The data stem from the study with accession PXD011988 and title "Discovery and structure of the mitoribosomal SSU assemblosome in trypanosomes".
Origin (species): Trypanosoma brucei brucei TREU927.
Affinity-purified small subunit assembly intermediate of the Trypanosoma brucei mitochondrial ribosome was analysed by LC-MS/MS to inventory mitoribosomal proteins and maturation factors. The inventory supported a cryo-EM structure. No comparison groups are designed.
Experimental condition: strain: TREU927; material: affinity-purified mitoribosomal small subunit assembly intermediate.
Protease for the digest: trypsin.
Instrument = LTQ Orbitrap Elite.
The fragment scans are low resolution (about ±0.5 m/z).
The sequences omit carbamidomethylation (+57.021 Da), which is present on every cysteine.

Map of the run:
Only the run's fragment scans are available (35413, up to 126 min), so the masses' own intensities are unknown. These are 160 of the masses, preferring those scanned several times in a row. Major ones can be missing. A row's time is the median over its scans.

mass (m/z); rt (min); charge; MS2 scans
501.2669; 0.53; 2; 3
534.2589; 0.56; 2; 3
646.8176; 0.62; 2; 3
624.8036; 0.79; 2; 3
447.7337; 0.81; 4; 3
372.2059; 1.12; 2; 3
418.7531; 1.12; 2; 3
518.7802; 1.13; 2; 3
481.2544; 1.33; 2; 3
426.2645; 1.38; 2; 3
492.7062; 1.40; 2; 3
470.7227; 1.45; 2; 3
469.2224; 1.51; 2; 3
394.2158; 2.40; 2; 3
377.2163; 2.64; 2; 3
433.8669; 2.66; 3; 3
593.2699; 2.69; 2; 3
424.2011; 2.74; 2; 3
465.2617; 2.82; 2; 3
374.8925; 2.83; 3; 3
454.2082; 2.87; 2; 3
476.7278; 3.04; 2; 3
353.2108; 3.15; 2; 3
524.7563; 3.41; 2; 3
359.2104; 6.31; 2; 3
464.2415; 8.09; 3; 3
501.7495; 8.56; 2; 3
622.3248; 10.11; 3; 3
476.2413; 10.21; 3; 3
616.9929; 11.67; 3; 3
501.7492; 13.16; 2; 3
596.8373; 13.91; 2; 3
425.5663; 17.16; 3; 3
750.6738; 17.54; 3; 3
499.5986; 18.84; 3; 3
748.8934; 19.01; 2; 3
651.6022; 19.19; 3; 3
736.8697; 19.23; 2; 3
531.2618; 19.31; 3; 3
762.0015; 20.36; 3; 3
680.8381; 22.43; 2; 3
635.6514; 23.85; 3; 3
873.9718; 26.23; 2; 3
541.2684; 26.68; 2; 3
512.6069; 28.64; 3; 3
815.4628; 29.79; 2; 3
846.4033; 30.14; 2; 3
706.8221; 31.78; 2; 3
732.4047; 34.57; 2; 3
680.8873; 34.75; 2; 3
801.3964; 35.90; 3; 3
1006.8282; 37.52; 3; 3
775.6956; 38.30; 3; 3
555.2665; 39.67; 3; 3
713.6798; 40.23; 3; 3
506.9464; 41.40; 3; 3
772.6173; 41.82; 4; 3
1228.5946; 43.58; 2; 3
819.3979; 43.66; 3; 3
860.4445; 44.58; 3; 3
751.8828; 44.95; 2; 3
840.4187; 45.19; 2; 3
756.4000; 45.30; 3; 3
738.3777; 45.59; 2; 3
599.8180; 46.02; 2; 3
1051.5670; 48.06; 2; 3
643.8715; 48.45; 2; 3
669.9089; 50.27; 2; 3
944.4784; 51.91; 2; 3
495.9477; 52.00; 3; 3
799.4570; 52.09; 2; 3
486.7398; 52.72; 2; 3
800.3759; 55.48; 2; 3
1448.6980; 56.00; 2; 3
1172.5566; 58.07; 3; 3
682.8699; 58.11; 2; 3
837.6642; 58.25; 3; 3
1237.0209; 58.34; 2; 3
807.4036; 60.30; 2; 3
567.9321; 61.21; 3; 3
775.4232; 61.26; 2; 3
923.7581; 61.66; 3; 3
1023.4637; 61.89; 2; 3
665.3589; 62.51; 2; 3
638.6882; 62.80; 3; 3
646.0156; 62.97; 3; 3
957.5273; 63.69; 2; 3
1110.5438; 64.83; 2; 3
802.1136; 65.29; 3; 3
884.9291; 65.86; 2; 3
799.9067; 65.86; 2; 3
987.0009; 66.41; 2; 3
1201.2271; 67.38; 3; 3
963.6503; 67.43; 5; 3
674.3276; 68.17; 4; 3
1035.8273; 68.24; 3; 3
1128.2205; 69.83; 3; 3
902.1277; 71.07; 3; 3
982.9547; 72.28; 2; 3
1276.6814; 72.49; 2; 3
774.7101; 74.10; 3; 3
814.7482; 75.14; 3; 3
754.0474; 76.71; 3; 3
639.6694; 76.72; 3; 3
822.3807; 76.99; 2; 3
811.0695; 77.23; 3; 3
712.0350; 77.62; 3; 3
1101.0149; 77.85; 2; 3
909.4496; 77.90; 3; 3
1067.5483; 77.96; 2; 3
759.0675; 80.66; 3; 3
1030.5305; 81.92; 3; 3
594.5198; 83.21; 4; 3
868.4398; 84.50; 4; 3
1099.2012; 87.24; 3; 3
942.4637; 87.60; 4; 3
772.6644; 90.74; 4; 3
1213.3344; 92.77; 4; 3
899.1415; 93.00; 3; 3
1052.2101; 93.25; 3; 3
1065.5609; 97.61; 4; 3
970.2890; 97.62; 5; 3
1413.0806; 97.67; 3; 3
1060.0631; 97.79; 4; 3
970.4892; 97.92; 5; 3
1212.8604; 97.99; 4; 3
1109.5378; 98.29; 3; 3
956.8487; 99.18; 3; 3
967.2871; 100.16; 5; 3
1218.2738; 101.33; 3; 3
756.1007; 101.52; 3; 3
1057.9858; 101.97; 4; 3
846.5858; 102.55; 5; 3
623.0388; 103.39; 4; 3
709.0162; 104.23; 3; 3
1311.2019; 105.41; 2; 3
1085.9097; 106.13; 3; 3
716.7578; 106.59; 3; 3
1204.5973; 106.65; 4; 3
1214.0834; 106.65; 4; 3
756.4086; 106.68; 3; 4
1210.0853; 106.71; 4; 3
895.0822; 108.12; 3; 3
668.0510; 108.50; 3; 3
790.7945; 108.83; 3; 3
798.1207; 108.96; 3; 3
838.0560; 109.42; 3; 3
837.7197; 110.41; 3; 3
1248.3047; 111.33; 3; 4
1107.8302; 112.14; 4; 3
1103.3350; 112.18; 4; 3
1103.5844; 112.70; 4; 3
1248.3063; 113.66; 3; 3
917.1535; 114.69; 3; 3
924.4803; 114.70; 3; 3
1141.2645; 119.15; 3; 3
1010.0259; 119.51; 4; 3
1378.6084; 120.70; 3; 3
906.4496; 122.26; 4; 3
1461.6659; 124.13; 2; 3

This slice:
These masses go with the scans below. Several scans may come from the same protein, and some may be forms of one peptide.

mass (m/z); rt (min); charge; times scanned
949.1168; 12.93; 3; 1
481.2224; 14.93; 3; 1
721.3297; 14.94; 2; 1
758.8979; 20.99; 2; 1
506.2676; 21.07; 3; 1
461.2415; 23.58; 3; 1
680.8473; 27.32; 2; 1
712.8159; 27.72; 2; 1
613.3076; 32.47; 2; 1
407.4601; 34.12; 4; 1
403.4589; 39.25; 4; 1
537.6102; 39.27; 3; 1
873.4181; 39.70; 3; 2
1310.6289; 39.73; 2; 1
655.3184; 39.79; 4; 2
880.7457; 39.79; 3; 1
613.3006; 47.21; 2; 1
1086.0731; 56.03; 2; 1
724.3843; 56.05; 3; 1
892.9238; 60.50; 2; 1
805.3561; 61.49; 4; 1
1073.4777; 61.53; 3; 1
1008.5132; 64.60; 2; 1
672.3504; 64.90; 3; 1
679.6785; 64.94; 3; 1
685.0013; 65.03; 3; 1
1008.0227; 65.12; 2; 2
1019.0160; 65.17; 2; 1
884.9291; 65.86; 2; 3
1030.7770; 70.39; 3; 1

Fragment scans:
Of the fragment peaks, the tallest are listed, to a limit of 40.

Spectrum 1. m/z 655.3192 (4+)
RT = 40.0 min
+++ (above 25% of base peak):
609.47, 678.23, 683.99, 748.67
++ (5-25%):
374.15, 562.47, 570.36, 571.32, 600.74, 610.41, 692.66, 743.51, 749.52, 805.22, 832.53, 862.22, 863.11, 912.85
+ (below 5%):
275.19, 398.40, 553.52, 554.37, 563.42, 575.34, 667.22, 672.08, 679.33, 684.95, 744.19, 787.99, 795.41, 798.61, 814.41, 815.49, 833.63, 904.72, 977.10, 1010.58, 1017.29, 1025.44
Top candidate: CNVPVPGATNIYDPHTSWPHVEK
Confidence in the match: highly likely, 90%
From: LysM domain-containing protein (Tb05.45E22.300, Q57Z45)
Matched peaks: b2 (275.19), b3 (374.15), b11 2+ (562.47), b5 (570.36), b5 13C (571.32), y5 (609.47), y5 13C (610.41), y18 3+ (683.99), b13-H2O 2+ (692.66), y12 2+ (748.67), y13 2+ (805.22), y14 2+ (862.22), y15 2+ or b17 2+ (912.85), b10 (1010.58)

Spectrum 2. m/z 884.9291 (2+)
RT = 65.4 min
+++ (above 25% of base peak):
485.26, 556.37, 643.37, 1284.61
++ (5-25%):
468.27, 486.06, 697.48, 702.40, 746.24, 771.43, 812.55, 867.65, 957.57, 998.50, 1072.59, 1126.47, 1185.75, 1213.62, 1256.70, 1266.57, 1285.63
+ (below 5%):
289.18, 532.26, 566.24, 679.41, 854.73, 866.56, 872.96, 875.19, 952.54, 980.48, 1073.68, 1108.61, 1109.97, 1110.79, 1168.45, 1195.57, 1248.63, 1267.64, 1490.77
Top candidate: MFSFALDWQSAPVNR
Confidence in the match: almost certain, 99%
From: LysM domain-containing protein (Tb05.45E22.300, Q57Z45)
Matched peaks: y2 (289.18), y4-NH3 (468.27), y4 (485.26), y5 (556.37), b5-H2O (566.24), y6 (643.37), b6-H2O (679.41), b6 (697.48), y12 2+ (702.40), y7 (771.43), b7 (812.55), y8 (957.57), b8-H2O (980.48), b8 (998.50), y9 (1072.59), y9 13C (1073.68), b9-H2O (1108.61), b9 (1126.47), y10 (1185.75), b10-H2O (1195.57), b10 (1213.62), y11 (1256.70), b11-H2O (1266.57), b11 (1284.61), b11 13C (1285.63), y13 (1490.77)

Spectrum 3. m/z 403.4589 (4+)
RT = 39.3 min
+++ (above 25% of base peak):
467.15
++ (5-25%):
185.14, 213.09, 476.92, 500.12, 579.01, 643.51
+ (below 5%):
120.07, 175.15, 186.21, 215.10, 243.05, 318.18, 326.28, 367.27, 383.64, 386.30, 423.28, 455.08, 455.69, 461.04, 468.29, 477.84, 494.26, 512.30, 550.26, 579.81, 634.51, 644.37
Top candidate: IVLEGFWDHHVMK
Confidence in the match: almost certain, 99%
From: LysM domain-containing protein (Tb05.45E22.300, Q57Z45)
Matched peaks: imm F (120.07), a2 (185.14), b2 (213.09), y8 3+ (367.27), y6 2+ (383.64), y9 3+ (386.30), b4 (455.08), y11 3+ (467.15), y7 2+ (476.92), y12 3+ (500.12), b5 (512.30), y9 2+ (579.01), y10 2+ (643.51)

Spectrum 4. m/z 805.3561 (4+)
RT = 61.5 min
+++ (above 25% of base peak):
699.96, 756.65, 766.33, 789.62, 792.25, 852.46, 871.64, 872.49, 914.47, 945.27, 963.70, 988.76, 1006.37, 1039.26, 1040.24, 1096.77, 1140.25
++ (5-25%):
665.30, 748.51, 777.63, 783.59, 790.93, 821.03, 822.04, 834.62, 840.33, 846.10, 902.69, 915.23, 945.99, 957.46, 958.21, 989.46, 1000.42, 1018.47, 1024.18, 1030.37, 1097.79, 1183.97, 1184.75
Top candidate: MAEFWTSSSDTSFTELEMSTAHYEFRK
Confidence in the match: almost certain, 99%
From: LysM domain-containing protein (Tb05.45E22.300, Q57Z45)
Matched peaks: b5 (665.30), y11 2+ (699.96), y12 2+ (756.65), b6 (766.33), y20 3+ or b14 2+ (789.62), y13 2+ (821.03), y22 3+ (852.46), y14 2+ (871.64), y23 3+ (914.47), y15 2+ (945.27), y16 2+ (988.76), y25 3+ (1006.37), y17 2+ (1039.26), y18 2+ (1096.77), y19 2+ (1140.25), y20 2+ (1183.97)

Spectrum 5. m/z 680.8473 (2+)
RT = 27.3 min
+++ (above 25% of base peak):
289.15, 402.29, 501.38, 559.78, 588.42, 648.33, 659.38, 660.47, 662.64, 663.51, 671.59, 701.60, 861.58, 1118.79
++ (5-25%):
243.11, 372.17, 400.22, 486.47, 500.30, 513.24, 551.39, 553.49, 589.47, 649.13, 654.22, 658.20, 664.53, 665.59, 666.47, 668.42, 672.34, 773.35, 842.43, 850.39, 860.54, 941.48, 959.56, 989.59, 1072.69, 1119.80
Top candidate: LEEQCLSVINR
Confidence in the match: almost certain, 99%
From: LysM domain-containing protein (Tb05.45E22.300, Q57Z45)
Matched peaks: b2 (243.11), y2 (289.15), b3 (372.17), y3 (402.29), y8-H2O 2+ (486.47), b4 (500.30), y4 (501.38), y9 2+ (559.78), y5 (588.42), y5 13C (589.47), b5 (660.47), p-H2O 2+ (671.59), y6 (701.60), b6 (773.35), b7-H2O (842.43), b7 (860.54), y7 (861.58), b8-H2O (941.48), b8 (959.56), y8 (989.59), b9 (1072.69), y9 (1118.79), y9 13C (1119.80)

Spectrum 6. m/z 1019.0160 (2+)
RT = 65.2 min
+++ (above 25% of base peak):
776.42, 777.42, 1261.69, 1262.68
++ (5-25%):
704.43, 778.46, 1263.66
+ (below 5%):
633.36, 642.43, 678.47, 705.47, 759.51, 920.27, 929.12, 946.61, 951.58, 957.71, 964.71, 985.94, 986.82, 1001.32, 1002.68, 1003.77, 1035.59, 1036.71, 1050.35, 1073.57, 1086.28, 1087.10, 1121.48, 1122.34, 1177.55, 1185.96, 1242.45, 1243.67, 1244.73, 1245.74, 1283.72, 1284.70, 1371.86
Top candidate: no reliable match

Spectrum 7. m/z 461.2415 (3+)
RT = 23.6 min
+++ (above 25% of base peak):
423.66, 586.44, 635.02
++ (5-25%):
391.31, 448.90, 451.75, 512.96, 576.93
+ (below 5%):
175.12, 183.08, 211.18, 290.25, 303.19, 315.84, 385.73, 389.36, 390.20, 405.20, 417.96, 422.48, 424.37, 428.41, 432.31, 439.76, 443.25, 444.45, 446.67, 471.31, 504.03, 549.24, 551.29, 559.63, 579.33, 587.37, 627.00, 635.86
Top candidate: LPFQSTEFEKR
Confidence in the match: almost certain, 99%
From: LysM domain-containing protein (Tb05.45E22.300, Q57Z45)
Matched peaks: a2 (183.08), b2 (211.18), y4 2+ (290.25), y9 3+ (391.31), y10 3+ (423.66), y7 2+ (448.90), y8 2+ (512.96), y9 2+ (586.44), y10 2+ (635.02)

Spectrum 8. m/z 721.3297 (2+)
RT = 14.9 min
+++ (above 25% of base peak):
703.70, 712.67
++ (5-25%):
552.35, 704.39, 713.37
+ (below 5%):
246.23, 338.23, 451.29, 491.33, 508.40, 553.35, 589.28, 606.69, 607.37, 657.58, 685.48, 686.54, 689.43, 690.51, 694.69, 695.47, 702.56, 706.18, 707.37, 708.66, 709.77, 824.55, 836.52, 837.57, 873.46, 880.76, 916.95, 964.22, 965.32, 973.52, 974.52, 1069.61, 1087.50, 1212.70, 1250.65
Top candidate: QTSCEFHTIYR
Confidence in the match: almost certain, 99%
From: LysM domain-containing protein (Tb05.45E22.300, Q57Z45)
Matched peaks: y2 (338.23), y3 (451.29), y4 (552.35), y4 13C (553.35), y9 2+ (606.69), y5 (689.43), y5 13C (690.51), p-H2O 2+ (712.67), y6 (836.52), y6 13C (837.57), b7-NH3 (873.46)

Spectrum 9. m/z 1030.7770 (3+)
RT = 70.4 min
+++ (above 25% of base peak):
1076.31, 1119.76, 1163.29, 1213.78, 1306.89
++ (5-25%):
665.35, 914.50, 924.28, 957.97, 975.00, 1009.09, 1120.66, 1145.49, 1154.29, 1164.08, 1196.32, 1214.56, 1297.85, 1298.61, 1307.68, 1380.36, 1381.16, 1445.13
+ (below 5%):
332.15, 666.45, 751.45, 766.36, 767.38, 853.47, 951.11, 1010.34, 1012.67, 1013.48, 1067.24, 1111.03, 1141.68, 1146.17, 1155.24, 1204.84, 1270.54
Relative to scan 4, this peptide measures about 128.09 Da lighter. The peaks in common include scan 4's b5 and b6. Shifted by that mass, divided by the ion's charge: scan 4's y16 2+ to 924.28 (y15 2+ here), y17 2+ to 975.00 (y16 2+ here), y19 2+ to 1076.31 (y18 2+ here), y20 2+ to 1119.76 (y19 2+ here).
Top candidate: MAEFWTSSSDTSFTELEMSTAHYEFR
Confidence in the match: highly likely, 90%
From: LysM domain-containing protein (Tb05.45E22.300, Q57Z45)
Matched peaks: b3 (332.15), b5 (665.35), b5 13C (666.45), y5 (751.45), b6 (766.36), b7 (853.47), y15 2+ (924.28), y16 2+ (975.00), y8 (1010.34), y18 2+ (1076.31), y19 2+ (1119.76), y9 (1141.68), y20 2+ (1163.29), y21 2+ (1213.78), y10 (1270.54), y22 2+ (1306.89), y23 2+ (1380.36)

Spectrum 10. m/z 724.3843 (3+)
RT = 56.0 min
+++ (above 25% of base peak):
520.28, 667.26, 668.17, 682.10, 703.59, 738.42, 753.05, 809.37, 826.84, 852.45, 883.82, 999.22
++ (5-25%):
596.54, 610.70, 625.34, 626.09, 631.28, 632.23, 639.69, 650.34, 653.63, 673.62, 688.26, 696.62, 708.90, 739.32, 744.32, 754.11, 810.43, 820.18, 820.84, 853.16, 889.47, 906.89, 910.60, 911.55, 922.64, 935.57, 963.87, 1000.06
Top candidate: RLLQGGAVDPELLAAFNCAR
Confidence in the match: almost certain, 99%
From: LysM domain-containing protein (Tb05.45E22.300, Q57Z45)
Matched peaks: y4 (520.28), b6 or b12 2+ (625.34), y11 2+ (631.28), y5-NH3 (650.34), y5 (667.26), y5 13C (668.17), b13 2+ (682.10), b7 (696.62), y6 (738.42), y6 13C (739.32), b15 2+ (753.05), y7 (809.37), y7 13C (810.43), b16 2+ (826.84), b17 2+ (883.82), b9 (910.60), y8 (922.64), b18 2+ (963.87), b19 2+ (999.22)

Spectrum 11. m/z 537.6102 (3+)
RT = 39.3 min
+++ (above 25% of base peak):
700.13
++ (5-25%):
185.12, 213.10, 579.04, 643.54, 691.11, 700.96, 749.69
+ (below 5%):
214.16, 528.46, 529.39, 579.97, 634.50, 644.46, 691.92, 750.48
Same neutral mass as scan 3, at another charge and at about the same time. Shared peaks include that scan's b2, y9 2+ and y10 2+.
Top candidate: IVLEGFWDHHVMK
Confidence in the match: highly likely, 90%
From: LysM domain-containing protein (Tb05.45E22.300, Q57Z45)
Matched peaks: a2 (185.12), b2 (213.10), y9 2+ (579.04), y10 2+ (643.54), y11-H2O 2+ (691.11), y11 2+ (700.13), y12 2+ (749.69)

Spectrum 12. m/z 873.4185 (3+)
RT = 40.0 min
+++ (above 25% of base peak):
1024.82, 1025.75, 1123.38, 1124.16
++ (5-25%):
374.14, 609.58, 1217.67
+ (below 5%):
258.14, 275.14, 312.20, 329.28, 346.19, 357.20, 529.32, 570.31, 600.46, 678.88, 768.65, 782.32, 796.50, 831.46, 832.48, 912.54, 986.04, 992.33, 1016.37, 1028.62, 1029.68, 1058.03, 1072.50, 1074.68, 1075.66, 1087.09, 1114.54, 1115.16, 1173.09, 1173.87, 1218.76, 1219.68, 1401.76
Same neutral mass as scan 1, at another charge and at about the same time. Shared peaks include scan 1's b2, b3 and b5.
Top candidate: CNVPVPGATNIYDPHTSWPHVEK
Confidence in the match: highly likely, 90%
From: LysM domain-containing protein (Tb05.45E22.300, Q57Z45)
Matched peaks: b2 (275.14), b3 (374.14), b5 (570.31), y21 3+ (782.32), y18 2+ (1024.82), y20 2+ (1123.38), y21 2+ (1173.09), y10 (1217.67), y10 13C (1218.76), b13 (1401.76)

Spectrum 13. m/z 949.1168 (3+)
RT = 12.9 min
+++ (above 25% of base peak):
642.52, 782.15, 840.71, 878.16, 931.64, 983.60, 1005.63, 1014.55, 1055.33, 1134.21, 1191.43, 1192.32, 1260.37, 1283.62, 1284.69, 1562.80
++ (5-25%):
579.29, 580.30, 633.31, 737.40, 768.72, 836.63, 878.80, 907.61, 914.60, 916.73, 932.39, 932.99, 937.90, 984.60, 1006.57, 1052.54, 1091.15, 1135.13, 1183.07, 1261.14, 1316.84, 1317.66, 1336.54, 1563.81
Top candidate: NVIHDSAVFPTEHDPATPTTHEHHR
Confidence in the match: almost certain, 99%
From: LysM domain-containing protein (Tb05.45E22.300, Q57Z45)
Matched peaks: b5 (579.29), y11 2+ (642.52), b7 (737.40), y13 2+ (768.72), b14 2+ (782.15), b8 (836.63), y22 3+ (840.71), y23 3+ (878.16), b17-H2O 2+ (907.61), b17 2+ (916.73), y16 2+ (931.64), b9 (983.60), b9 13C (984.60), y17 2+ (1005.63), y8 (1014.55), a10 (1052.54), y18 2+ (1055.33), y20 2+ (1134.21), y21 2+ (1191.43), y22 2+ (1260.37), y11 (1283.62), y11 13C (1284.69), y23 2+ (1316.84), b24 2+ (1336.54), b14 (1562.80), b14 13C (1563.81)

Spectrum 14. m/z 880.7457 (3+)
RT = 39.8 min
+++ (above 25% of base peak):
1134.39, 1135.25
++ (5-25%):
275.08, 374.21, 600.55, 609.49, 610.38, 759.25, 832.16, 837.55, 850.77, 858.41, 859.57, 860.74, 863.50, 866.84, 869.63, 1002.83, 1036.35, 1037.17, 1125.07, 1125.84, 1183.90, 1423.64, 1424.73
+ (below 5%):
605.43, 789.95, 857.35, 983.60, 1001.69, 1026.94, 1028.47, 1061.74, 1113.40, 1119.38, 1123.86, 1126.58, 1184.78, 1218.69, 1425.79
Top candidate: CNVPVPGATNIYDPHTSWPHVEK with a sodium ion in place of a proton (+21.982 Da); the site is not settled
Confidence in the match: about even, 40%
From: LysM domain-containing protein (Tb05.45E22.300, Q57Z45), if the peptide is right
Matched peaks: b2 (275.08), b3 (374.21), y5 or y10 2+ (609.49), y12 2+ (759.25), y8 (983.60), y18-H2O 2+ (1026.94), y18 2+ (1036.35), y20 2+ (1134.39), y21 2+ (1183.90), b13 (1423.64), b13 13C (1424.73)

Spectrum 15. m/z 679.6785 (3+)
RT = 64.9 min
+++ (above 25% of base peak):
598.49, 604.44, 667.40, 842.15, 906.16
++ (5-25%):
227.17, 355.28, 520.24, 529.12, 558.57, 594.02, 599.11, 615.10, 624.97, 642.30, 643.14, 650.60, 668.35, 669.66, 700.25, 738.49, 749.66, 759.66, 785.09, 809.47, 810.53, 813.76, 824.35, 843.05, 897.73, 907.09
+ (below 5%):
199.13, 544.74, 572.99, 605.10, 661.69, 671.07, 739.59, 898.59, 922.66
Compared with scan 10, this peptide measures about 134.12 Da lighter. The peaks in common include scan 10's y4, y5, y6, y7 and y8. Shifted by that mass, divided by the ion's charge: scan 10's b13 2+ to 615.10 (b12 2+ here), b16 2+ to 759.66 (b15 2+ here).
Top candidate: LLQGGAVDPELLAAFNCAR, carrying a sodium ion in place of a proton (+21.982 Da) at an undetermined site
Confidence in the match: highly likely, 90%
From: LysM domain-containing protein (Tb05.45E22.300, Q57Z45)
Matched peaks: b2 (227.17), b3 (355.28), y4 (520.24), b11 2+ (558.57), y10 2+ (594.02), b12 2+ (615.10), y11 2+ (642.30), b13 2+ (650.60), y5 (667.40), y5 13C (668.35), y12 2+ (700.25), y6 (738.49), y6 13C (739.59), y13 2+ (749.66), b15 2+ (759.66), y14 2+ (785.09), y7 (809.47), y7 13C (810.53), y15 2+ (813.76), y16 2+ (842.15), y17 2+ (906.16), y8 (922.66)

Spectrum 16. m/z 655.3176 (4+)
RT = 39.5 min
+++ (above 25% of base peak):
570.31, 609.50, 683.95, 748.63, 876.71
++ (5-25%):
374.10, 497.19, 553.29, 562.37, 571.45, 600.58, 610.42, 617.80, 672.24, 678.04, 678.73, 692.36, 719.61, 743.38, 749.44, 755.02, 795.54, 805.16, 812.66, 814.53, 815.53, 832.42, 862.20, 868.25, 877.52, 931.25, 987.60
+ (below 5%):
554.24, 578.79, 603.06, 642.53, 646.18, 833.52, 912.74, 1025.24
The same precursor as scan 1. The peaks in common include scan 1's b3, b5, b11 2+, y5, y12 2+, y13 2+, y14 2+ and y18 3+.
Top candidate: CNVPVPGATNIYDPHTSWPHVEK
Confidence in the match: highly likely, 90%
From: LysM domain-containing protein (Tb05.45E22.300, Q57Z45)
Matched peaks: b3 (374.10), b11 2+ (562.37), b5 (570.31), b5 13C (571.45), y5 (609.50), y5 13C (610.42), y18 3+ (683.95), b13-H2O 2+ (692.36), y12 2+ (748.63), y13 2+ (805.16), y14 2+ (862.20), y18 2+ (1025.24)

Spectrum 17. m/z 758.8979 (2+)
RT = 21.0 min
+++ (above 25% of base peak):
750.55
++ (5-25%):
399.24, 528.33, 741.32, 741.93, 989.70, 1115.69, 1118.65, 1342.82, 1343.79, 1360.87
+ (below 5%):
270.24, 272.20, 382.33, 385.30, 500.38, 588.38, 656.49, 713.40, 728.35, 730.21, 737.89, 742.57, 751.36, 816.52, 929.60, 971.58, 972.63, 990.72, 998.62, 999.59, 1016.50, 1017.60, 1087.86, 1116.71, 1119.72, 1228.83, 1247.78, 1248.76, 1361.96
Against scan 5, the neutral mass is about 156.10 Da heavier. The peaks in common include scan 5's y5, y8 and y9. Moved by the same mass: that scan's b2 to 399.24 (b3 here), b3 to 528.33 (b4 here), b4 to 656.49 (b5 here), b5 to 816.52 (b6 here), b6 to 929.60 (b7 here).
Top candidate: RLEEQCLSVINR
Confidence in the match: almost certain, 99%
From: LysM domain-containing protein (Tb05.45E22.300, Q57Z45)
Matched peaks: b2 (270.24), y2-NH3 (272.20), b3-NH3 (382.33), y3-NH3 (385.30), b3 (399.24), a4 (500.38), b4 (528.33), y5 (588.38), b5 (656.49), b6 (816.52), b7 (929.60), y8-H2O (971.58), y8-NH3 (972.63), y8 (989.70), y8 13C (990.72), b8-H2O (998.62), b8 (1016.50), b8 13C (1017.60), b9 (1115.69), b9 13C (1116.71), y9 (1118.65), y9 13C (1119.72), b10 (1228.83), y10 (1247.78), y11-NH3 (1343.79), y11 (1360.87), y11 13C (1361.96)

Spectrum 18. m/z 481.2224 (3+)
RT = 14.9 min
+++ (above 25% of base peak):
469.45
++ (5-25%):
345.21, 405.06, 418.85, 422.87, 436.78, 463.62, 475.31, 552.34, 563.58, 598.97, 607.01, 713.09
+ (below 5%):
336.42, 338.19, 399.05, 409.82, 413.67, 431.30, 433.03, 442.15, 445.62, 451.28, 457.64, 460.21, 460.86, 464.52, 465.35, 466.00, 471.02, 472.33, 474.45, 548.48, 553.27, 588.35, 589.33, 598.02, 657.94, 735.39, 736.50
The same neutral mass as scan 8, in a different charge state and at about the same time. The peaks in common include that scan's y2, y3, y4 and y9 2+.
Top candidate: QTSCEFHTIYR
Confidence in the match: almost certain, 99%
From: LysM domain-containing protein (Tb05.45E22.300, Q57Z45)
Matched peaks: y2 (338.19), y5 2+ (345.21), y9 3+ (405.06), y6 2+ (418.85), y3 (451.28), b4-NH3 (460.21), p-H2O 3+ (475.31), y4 (552.34), y4 13C (553.27), y8 2+ (563.58), y9 2+ (607.01)

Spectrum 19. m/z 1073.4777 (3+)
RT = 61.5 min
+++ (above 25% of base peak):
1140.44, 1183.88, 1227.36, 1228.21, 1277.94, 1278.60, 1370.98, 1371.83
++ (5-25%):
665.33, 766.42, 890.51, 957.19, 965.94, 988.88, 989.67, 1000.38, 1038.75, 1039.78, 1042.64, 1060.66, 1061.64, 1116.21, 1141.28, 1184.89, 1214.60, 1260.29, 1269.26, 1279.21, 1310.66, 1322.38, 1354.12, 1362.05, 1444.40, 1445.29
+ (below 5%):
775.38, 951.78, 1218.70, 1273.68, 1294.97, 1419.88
The same neutral mass as scan 4, at another charge and at about the same time. Recurring here: scan 4's b5, b6, y19 2+ and y20 2+.
Top candidate: MAEFWTSSSDTSFTELEMSTAHYEFRK
Confidence in the match: highly likely, 90%
From: LysM domain-containing protein (Tb05.45E22.300, Q57Z45)
Matched peaks: b5 (665.33), b6 (766.42), y19 2+ (1140.44), y20 2+ (1183.88), y21 2+ (1227.36), y22 2+ (1277.94), y23 2+ (1370.98), y24 2+ (1444.40)

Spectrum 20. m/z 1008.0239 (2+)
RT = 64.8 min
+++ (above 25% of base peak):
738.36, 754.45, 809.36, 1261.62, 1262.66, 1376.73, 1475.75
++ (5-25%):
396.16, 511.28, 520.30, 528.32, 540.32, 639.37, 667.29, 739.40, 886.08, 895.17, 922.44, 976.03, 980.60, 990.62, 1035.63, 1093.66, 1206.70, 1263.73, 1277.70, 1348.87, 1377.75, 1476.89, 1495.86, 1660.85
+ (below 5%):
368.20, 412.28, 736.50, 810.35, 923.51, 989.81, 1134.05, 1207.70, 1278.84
Against scan 15, the neutral mass is about 21.98 Da lighter. The peaks in common include scan 15's y4, y5, y6, y7 and y8. Moved by the same mass, divided by the ion's charge: that scan's y17 2+ to 895.17.
Top candidate: LLQGGAVDPELLAAFNCAR
Confidence in the match: almost certain, 99%
From: LysM domain-containing protein (Tb05.45E22.300, Q57Z45)
Matched peaks: b4 (412.28), y4 (520.30), b6 (540.32), b7 (639.37), y5 (667.29), b8-H2O (736.50), y6 (738.36), y6 13C (739.40), b8 (754.45), y7 (809.36), y7 13C (810.35), y17-H2O 2+ (886.08), y17 2+ (895.17), y8 (922.44), y8 13C (923.51), b10 (980.60), y9 (1035.63), b11 (1093.66), b12 (1206.70), b12 13C (1207.70), y11 (1261.62), y11 13C (1262.66), b13 (1277.70), b13 13C (1278.84), b14 (1348.87), y12 (1376.73), y12 13C (1377.75), y13 (1475.75), y13 13C (1476.89), b15 (1495.86), y16 (1660.85)

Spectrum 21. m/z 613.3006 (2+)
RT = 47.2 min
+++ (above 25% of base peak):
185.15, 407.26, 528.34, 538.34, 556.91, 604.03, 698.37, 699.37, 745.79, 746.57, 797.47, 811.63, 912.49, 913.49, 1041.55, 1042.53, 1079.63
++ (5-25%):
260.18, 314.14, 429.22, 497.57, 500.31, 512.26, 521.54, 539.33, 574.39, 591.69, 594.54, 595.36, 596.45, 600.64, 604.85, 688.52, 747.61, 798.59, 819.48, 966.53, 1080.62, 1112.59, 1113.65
Top candidate: LAEDVCMFLK
Confidence in the match: almost certain, 99%
From: LysM domain-containing protein (Tb05.45E22.300, Q57Z45)
Matched peaks: b2 (185.15), y2 (260.18), b3 (314.14), y3 (407.26), b4 (429.22), a5 (500.31), y8-H2O 2+ (512.26), y8 2+ (521.54), b5 (528.34), y4 (538.34), y4 13C (539.33), y9 2+ (556.91), p-H2O 2+ (604.03), y5 (698.37), y5 13C (699.37), y6 (797.47), y6 13C (798.59), b7 (819.48), y7 (912.49), y7 13C (913.49), b8 (966.53), y8 (1041.55), y8 13C (1042.53), b9 (1079.63), b9 13C (1080.62), y9 (1112.59), y9 13C (1113.65)

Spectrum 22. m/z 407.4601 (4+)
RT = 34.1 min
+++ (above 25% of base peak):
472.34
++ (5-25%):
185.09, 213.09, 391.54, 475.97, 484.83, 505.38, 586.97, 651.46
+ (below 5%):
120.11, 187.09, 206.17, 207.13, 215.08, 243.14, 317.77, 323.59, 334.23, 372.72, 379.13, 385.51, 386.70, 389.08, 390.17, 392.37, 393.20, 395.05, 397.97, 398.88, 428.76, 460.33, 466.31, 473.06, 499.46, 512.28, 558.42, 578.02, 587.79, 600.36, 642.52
Compared with scan 11, this peptide measures about 16.00 Da heavier. Shared peaks include that scan's b2. Moved by the same mass, divided by the ion's charge: scan 11's y9 2+ to 586.97, y10 2+ to 651.46.
Top candidate: IVLEGFWDHHVM[Oxidation]K
Confidence in the match: highly likely, 90%
From: LysM domain-containing protein (Tb05.45E22.300, Q57Z45)
Matched peaks: imm F (120.11), a2 (185.09), b2 (213.09), y6 2+ or y9 3+ (391.54), y11 3+ (472.34), y7 2+ (484.83), y12 3+ (505.38), y9 2+ (586.97), y10 2+ (651.46)

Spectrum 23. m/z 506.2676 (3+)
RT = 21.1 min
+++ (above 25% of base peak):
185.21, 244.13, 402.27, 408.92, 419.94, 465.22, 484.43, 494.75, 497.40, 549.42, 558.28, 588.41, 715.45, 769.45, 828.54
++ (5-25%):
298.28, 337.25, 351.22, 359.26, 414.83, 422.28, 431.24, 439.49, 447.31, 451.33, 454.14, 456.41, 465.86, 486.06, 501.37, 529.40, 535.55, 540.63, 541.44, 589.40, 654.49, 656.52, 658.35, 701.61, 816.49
Same neutral mass as scan 17, in a different charge state and at about the same time. Recurring here: that scan's b5, b6 and y5.
Top candidate: RLEEQCLSVINR
Confidence in the match: highly likely, 90%
From: LysM domain-containing protein (Tb05.45E22.300, Q57Z45)
Matched peaks: y6 2+ (351.22), y3 (402.27), b6 2+ (408.92), y7-H2O 2+ (422.28), y7 2+ (431.24), b7-H2O 2+ (456.41), b7 2+ (465.22), y4 (501.37), b9-H2O 2+ (549.42), b9 2+ (558.28), y5 (588.41), y5 13C (589.40), b5 (656.52), y6 (701.61), b6 (816.49)

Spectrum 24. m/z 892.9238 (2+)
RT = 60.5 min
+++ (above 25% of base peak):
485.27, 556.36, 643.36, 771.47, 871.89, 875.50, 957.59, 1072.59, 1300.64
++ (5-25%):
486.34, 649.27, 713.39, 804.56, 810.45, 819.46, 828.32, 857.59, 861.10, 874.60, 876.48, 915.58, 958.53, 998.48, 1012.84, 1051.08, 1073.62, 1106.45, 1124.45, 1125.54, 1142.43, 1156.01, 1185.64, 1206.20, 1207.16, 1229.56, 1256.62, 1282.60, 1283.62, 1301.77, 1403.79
Relative to scan 2, the neutral mass is about 15.99 Da heavier. Shared peaks include scan 2's y4, y5, y6, y7, y8, y9, y10 and y11. Moved by the same mass: scan 2's b6 to 713.39, b7 to 828.32, b9 to 1142.43, b10 to 1229.56, b11 to 1300.64.
Top candidate: M[Oxidation]FSFALDWQSAPVNR
Confidence in the match: almost certain, 99%
From: LysM domain-containing protein (Tb05.45E22.300, Q57Z45)
Matched peaks: y4 (485.27), y4 13C (486.34), y5 (556.36), y6 (643.36), b6 (713.39), y7 (771.47), b7-H2O or y14-H2O 2+ (810.45), y14 2+ (819.46), b7 (828.32), y8 (957.59), y8 13C (958.53), y9 (1072.59), y9 13C (1073.62), b9-H2O (1124.45), b9-NH3 (1125.54), b9 (1142.43), y10 (1185.64), b10 (1229.56), y11 (1256.62), b11-H2O (1282.60), b11 (1300.64), b11 13C (1301.77), y12 (1403.79)

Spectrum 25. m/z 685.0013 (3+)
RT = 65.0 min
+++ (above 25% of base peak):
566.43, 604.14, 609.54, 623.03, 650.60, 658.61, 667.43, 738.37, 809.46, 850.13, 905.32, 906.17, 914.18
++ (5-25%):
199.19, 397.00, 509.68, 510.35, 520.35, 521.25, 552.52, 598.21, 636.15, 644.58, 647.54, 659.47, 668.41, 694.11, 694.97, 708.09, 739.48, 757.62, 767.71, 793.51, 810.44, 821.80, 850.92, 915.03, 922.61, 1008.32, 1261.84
Compared with scan 20, this peptide measures about 37.95 Da heavier. Recurring here: scan 20's y4, y5, y6, y7 and y8. Shifted by that mass, divided by the ion's charge: that scan's y17 2+ to 914.18.
Top candidate: LLQGGAVDPELLAAFNCAR, carrying a potassium ion in place of a proton (+37.956 Da) at an undetermined site
Confidence in the match: highly likely, 90%
From: LysM domain-containing protein (Tb05.45E22.300, Q57Z45)
Matched peaks: a2 (199.19), y4 (520.35), y4 13C (521.25), b11 2+ (566.43), b12 2+ (623.03), y11 2+ (650.60), b13 2+ (658.61), y5 (667.43), y5 13C (668.41), b14 2+ (694.11), y12 2+ (708.09), y6 (738.37), y6 13C (739.48), y13 2+ (757.62), b15 2+ (767.71), y7 (809.46), y7 13C (810.44), y15 2+ (821.80), y16 2+ (850.13), y17 2+ (914.18), y8 (922.61)

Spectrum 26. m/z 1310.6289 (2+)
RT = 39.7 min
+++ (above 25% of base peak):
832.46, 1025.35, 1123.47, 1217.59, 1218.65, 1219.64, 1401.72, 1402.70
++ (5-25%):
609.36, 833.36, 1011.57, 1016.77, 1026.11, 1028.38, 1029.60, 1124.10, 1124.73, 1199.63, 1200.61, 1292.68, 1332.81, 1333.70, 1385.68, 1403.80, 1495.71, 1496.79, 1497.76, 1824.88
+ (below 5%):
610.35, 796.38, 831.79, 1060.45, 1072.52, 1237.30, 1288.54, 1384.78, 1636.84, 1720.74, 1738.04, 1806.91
Top candidate: CNVPVPGATN[Deamidated]IYDPHTSWPHVEK isolated at M+1
Confidence in the match: more likely than not, 75%
Also possible: CN[Deamidated]VPVPGATNIYDPHTSWPHVEK isolated at M+1, less likely, 10%
From: LysM domain-containing protein (Tb05.45E22.300, Q57Z45)
Matched peaks for the leading candidate: y5 (609.36), y5 13C (610.35), b10 (1011.57), y18 2+ (1025.35), y20 2+ or b20 2+ (1123.47), b11 (1124.73), y10-H2O (1199.63), y10 (1217.59), b13-H2O (1384.78), b13-NH3 (1385.68), b13 (1402.70), b13 13C (1403.80), y12 (1495.71), b15 (1636.84), b16-NH3 (1720.74)

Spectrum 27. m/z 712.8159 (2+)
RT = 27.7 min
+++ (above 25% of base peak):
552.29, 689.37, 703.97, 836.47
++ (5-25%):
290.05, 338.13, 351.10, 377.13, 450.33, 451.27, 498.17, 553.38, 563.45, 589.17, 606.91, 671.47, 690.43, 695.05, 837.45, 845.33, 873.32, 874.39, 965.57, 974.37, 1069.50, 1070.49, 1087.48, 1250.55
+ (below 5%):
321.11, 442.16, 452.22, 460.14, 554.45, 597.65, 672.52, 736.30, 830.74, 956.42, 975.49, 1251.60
Against scan 8, this peptide measures about 17.03 Da lighter. The peaks in common include that scan's y2, y3, y4, y5, y6 and y9 2+.
Top candidate: [Gln->pyro-Glu]-QTSCEFHTIYR
Confidence in the match: almost certain, 99%
From: LysM domain-containing protein (Tb05.45E22.300, Q57Z45)
Matched peaks: y2-NH3 (321.11), y2 (338.13), b4-H2O (442.16), y3 (451.27), y3 13C (452.22), b4 (460.14), y4 (552.29), y4 13C (553.38), y8 2+ (563.45), b5 (589.17), y9 2+ (606.91), y5 (689.37), y5 13C (690.43), p-H2O 2+ (703.97), b6 (736.30), y6 (836.47), y6 13C (837.45), a7 (845.33), b7 (873.32), b7 13C (874.39), b8-H2O (956.42), y7 (965.57), b8 (974.37), b8 13C (975.49), b9-H2O (1069.50), b9 (1087.48), b10 (1250.55), b10 13C (1251.60)

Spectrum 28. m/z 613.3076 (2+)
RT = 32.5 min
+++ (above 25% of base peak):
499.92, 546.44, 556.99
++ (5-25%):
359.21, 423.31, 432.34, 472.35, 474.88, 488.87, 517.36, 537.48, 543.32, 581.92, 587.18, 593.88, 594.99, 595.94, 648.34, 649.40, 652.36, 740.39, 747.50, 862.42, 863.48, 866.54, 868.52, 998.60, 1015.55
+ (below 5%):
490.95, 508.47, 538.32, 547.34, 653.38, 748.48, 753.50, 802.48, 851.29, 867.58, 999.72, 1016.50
Top candidate: LPFQSTEFEK
Confidence in the match: almost certain, 99%
From: LysM domain-containing protein (Tb05.45E22.300, Q57Z45)
Matched peaks: y3 (423.31), y8 2+ (508.47), y9 2+ (556.99), y6 (740.39), y7 (868.52), y8-NH3 (998.60), y8-NH3 13C (999.72), y8 (1015.55), y8 13C (1016.50)

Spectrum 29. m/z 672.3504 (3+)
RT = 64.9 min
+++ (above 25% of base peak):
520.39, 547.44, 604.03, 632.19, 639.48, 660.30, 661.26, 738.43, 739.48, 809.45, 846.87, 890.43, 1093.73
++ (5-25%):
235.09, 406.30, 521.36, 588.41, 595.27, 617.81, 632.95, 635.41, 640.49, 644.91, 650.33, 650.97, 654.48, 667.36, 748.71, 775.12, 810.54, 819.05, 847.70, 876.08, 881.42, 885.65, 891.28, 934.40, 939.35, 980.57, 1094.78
Same neutral mass as scan 20, in a different charge state and at about the same time. The peaks in common include that scan's b10, b11, y4, y5, y6 and y7.
Top candidate: LLQGGAVDPELLAAFNCAR
Confidence in the match: highly likely, 90%
From: LysM domain-containing protein (Tb05.45E22.300, Q57Z45)
Matched peaks: y3 (406.30), y4 (520.39), y4 13C (521.36), b11 2+ (547.44), b12 2+ (604.03), b7 or b13 2+ (639.48), y5-NH3 (650.33), y5 (667.36), y6 (738.43), y6 13C (739.48), b15 2+ (748.71), y7 (809.45), y7 13C (810.54), b17 2+ (885.65), b10 (980.57), b11 (1093.73), b11 13C (1094.78)

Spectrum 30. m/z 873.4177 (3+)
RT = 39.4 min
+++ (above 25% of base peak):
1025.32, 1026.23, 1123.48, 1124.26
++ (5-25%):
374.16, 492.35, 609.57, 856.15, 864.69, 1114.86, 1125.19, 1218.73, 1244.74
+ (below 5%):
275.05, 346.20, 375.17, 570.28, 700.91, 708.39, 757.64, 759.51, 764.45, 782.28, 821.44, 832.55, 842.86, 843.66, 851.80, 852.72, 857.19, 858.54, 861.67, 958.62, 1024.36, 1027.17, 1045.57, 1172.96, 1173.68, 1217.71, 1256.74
The same precursor as scan 12. The peaks in common include scan 12's b2, b3, b5, y10 and y18 2+.
Top candidate: CNVPVPGATNIYDPHTSWPHVEK
Confidence in the match: highly likely, 90%
From: LysM domain-containing protein (Tb05.45E22.300, Q57Z45)
Matched peaks: b2 (275.05), a3 (346.20), b3 (374.16), y8 2+ (492.35), b5 (570.28), y10 2+ or y5 (609.57), y18 2+ (1025.32), b11 or y20 2+ (1123.48), y10 (1217.71)

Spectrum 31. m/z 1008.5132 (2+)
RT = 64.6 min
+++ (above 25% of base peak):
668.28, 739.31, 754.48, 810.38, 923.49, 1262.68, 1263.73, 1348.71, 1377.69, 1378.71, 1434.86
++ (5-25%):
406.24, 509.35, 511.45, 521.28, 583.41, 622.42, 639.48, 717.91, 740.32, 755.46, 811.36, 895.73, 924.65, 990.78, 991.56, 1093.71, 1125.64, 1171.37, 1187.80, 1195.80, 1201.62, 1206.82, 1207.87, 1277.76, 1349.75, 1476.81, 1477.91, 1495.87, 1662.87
Against scan 20, this peptide measures about 0.98 Da heavier. Recurring here: scan 20's b7, b8, b11, b12, b13, b14 and b15.
Top candidate: LLQGGAVDPELLAAFN[Deamidated]CAR
Confidence in the match: almost certain, 98%
From: LysM domain-containing protein (Tb05.45E22.300, Q57Z45)
Matched peaks: y3 (406.24), y4 (521.28), y10 2+ (583.41), b7-NH3 (622.42), b7 (639.48), y5 (668.28), y6 (739.31), y6 13C (740.32), b8 (754.48), b8 13C (755.46), y7 (810.38), y7 13C (811.36), y17 2+ (895.73), y8 (923.49), y8 13C (924.65), b11 (1093.71), b12 (1206.82), y11 (1262.68), y11 13C (1263.73), b13 (1277.76), b14 (1348.71), b14 13C (1349.75), y12 (1377.69), y12 13C (1378.71), y13 (1476.81), y13 13C (1477.91), b15 (1495.87)

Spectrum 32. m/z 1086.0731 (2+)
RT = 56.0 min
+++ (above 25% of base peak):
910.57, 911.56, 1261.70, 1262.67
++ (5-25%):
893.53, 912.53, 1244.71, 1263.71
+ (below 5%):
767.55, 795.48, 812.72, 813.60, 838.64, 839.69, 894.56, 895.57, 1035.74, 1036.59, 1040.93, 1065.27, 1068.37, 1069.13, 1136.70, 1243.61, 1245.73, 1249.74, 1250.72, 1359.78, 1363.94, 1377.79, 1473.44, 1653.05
Compared with scan 20, this peptide measures about 156.10 Da heavier. Recurring here: that scan's y9 and y11. Moved by the same mass: scan 20's b8 to 910.57 (b9 here), b10 to 1136.70 (b11 here), b11 to 1249.74 (b12 here).
Top candidate: RLLQGGAVDPELLAAFNCAR
Confidence in the match: highly likely, 90%
From: LysM domain-containing protein (Tb05.45E22.300, Q57Z45)
Matched peaks: b9-NH3 (893.53), b9-NH3 13C (894.56), b9 (910.57), b9 13C (911.56), y9 (1035.74), y9 13C (1036.59), b11 (1136.70), y11-NH3 (1244.71), y11-NH3 13C (1245.73), b12 (1249.74), b12 13C (1250.72), y11 (1261.70), y11 13C (1262.67)

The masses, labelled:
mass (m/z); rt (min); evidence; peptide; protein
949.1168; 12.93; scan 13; NVIHDSAVFPTEHDPATPTTHEHHR; Tb05.45E22.300
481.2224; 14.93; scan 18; QTSCEFHTIYR; Tb05.45E22.300
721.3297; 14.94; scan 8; QTSCEFHTIYR; Tb05.45E22.300
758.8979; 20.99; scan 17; RLEEQCLSVINR; Tb05.45E22.300
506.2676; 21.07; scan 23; RLEEQCLSVINR; Tb05.45E22.300
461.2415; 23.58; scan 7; LPFQSTEFEKR; Tb05.45E22.300
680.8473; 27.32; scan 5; LEEQCLSVINR; Tb05.45E22.300
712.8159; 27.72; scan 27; [Gln->pyro-Glu]-QTSCEFHTIYR; Tb05.45E22.300
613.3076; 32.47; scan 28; LPFQSTEFEK; Tb05.45E22.300
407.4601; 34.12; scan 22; IVLEGFWDHHVM[Oxidation]K; Tb05.45E22.300
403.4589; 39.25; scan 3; IVLEGFWDHHVMK; Tb05.45E22.300
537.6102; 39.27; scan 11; IVLEGFWDHHVMK; Tb05.45E22.300
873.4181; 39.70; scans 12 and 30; CNVPVPGATNIYDPHTSWPHVEK; Tb05.45E22.300
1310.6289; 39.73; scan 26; CNVPVPGATN[Deamidated]IYDPHTSWPHVEK isolated at M+1 (uncertain); Tb05.45E22.300
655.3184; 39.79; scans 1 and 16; CNVPVPGATNIYDPHTSWPHVEK; Tb05.45E22.300
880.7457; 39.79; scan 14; CNVPVPGATNIYDPHTSWPHVEK with a sodium ion in place of a proton (+21.982 Da) (unlocalised) (only a guess); Tb05.45E22.300, if the peptide is right
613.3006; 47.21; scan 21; LAEDVCMFLK; Tb05.45E22.300
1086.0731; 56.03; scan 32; RLLQGGAVDPELLAAFNCAR; Tb05.45E22.300
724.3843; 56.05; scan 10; RLLQGGAVDPELLAAFNCAR; Tb05.45E22.300
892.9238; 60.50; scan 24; M[Oxidation]FSFALDWQSAPVNR; Tb05.45E22.300
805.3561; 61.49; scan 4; MAEFWTSSSDTSFTELEMSTAHYEFRK; Tb05.45E22.300
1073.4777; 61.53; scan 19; MAEFWTSSSDTSFTELEMSTAHYEFRK; Tb05.45E22.300
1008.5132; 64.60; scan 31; LLQGGAVDPELLAAFN[Deamidated]CAR; Tb05.45E22.300
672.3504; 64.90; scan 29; LLQGGAVDPELLAAFNCAR; Tb05.45E22.300
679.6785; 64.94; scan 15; LLQGGAVDPELLAAFNCAR + a sodium ion in place of a proton (+21.982 Da) (site open); Tb05.45E22.300
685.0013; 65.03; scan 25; LLQGGAVDPELLAAFNCAR with a potassium ion in place of a proton (+37.956 Da) (unlocalised); Tb05.45E22.300
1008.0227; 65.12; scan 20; LLQGGAVDPELLAAFNCAR; Tb05.45E22.300
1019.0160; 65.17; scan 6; no label; -
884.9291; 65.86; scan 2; MFSFALDWQSAPVNR; Tb05.45E22.300
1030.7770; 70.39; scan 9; MAEFWTSSSDTSFTELEMSTAHYEFR; Tb05.45E22.300

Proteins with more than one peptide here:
- Scans 1, 2, 3, 4, 5, 7, 8, 9, 10, 11, 12, 13, 15, 16, 17, 18, 19, 20, 21, 22, 23, 24, 25, 26, 27, 28, 29, 30, 31 and 32: 14 peptides of LysM domain-containing protein (Tb05.45E22.300, Q57Z45). These scans cover residues 247-269, 285-304, 329-363, 370-396, 405-415, 426-436 and 438-477 of its 817 residues. Scan 14 may belong here too.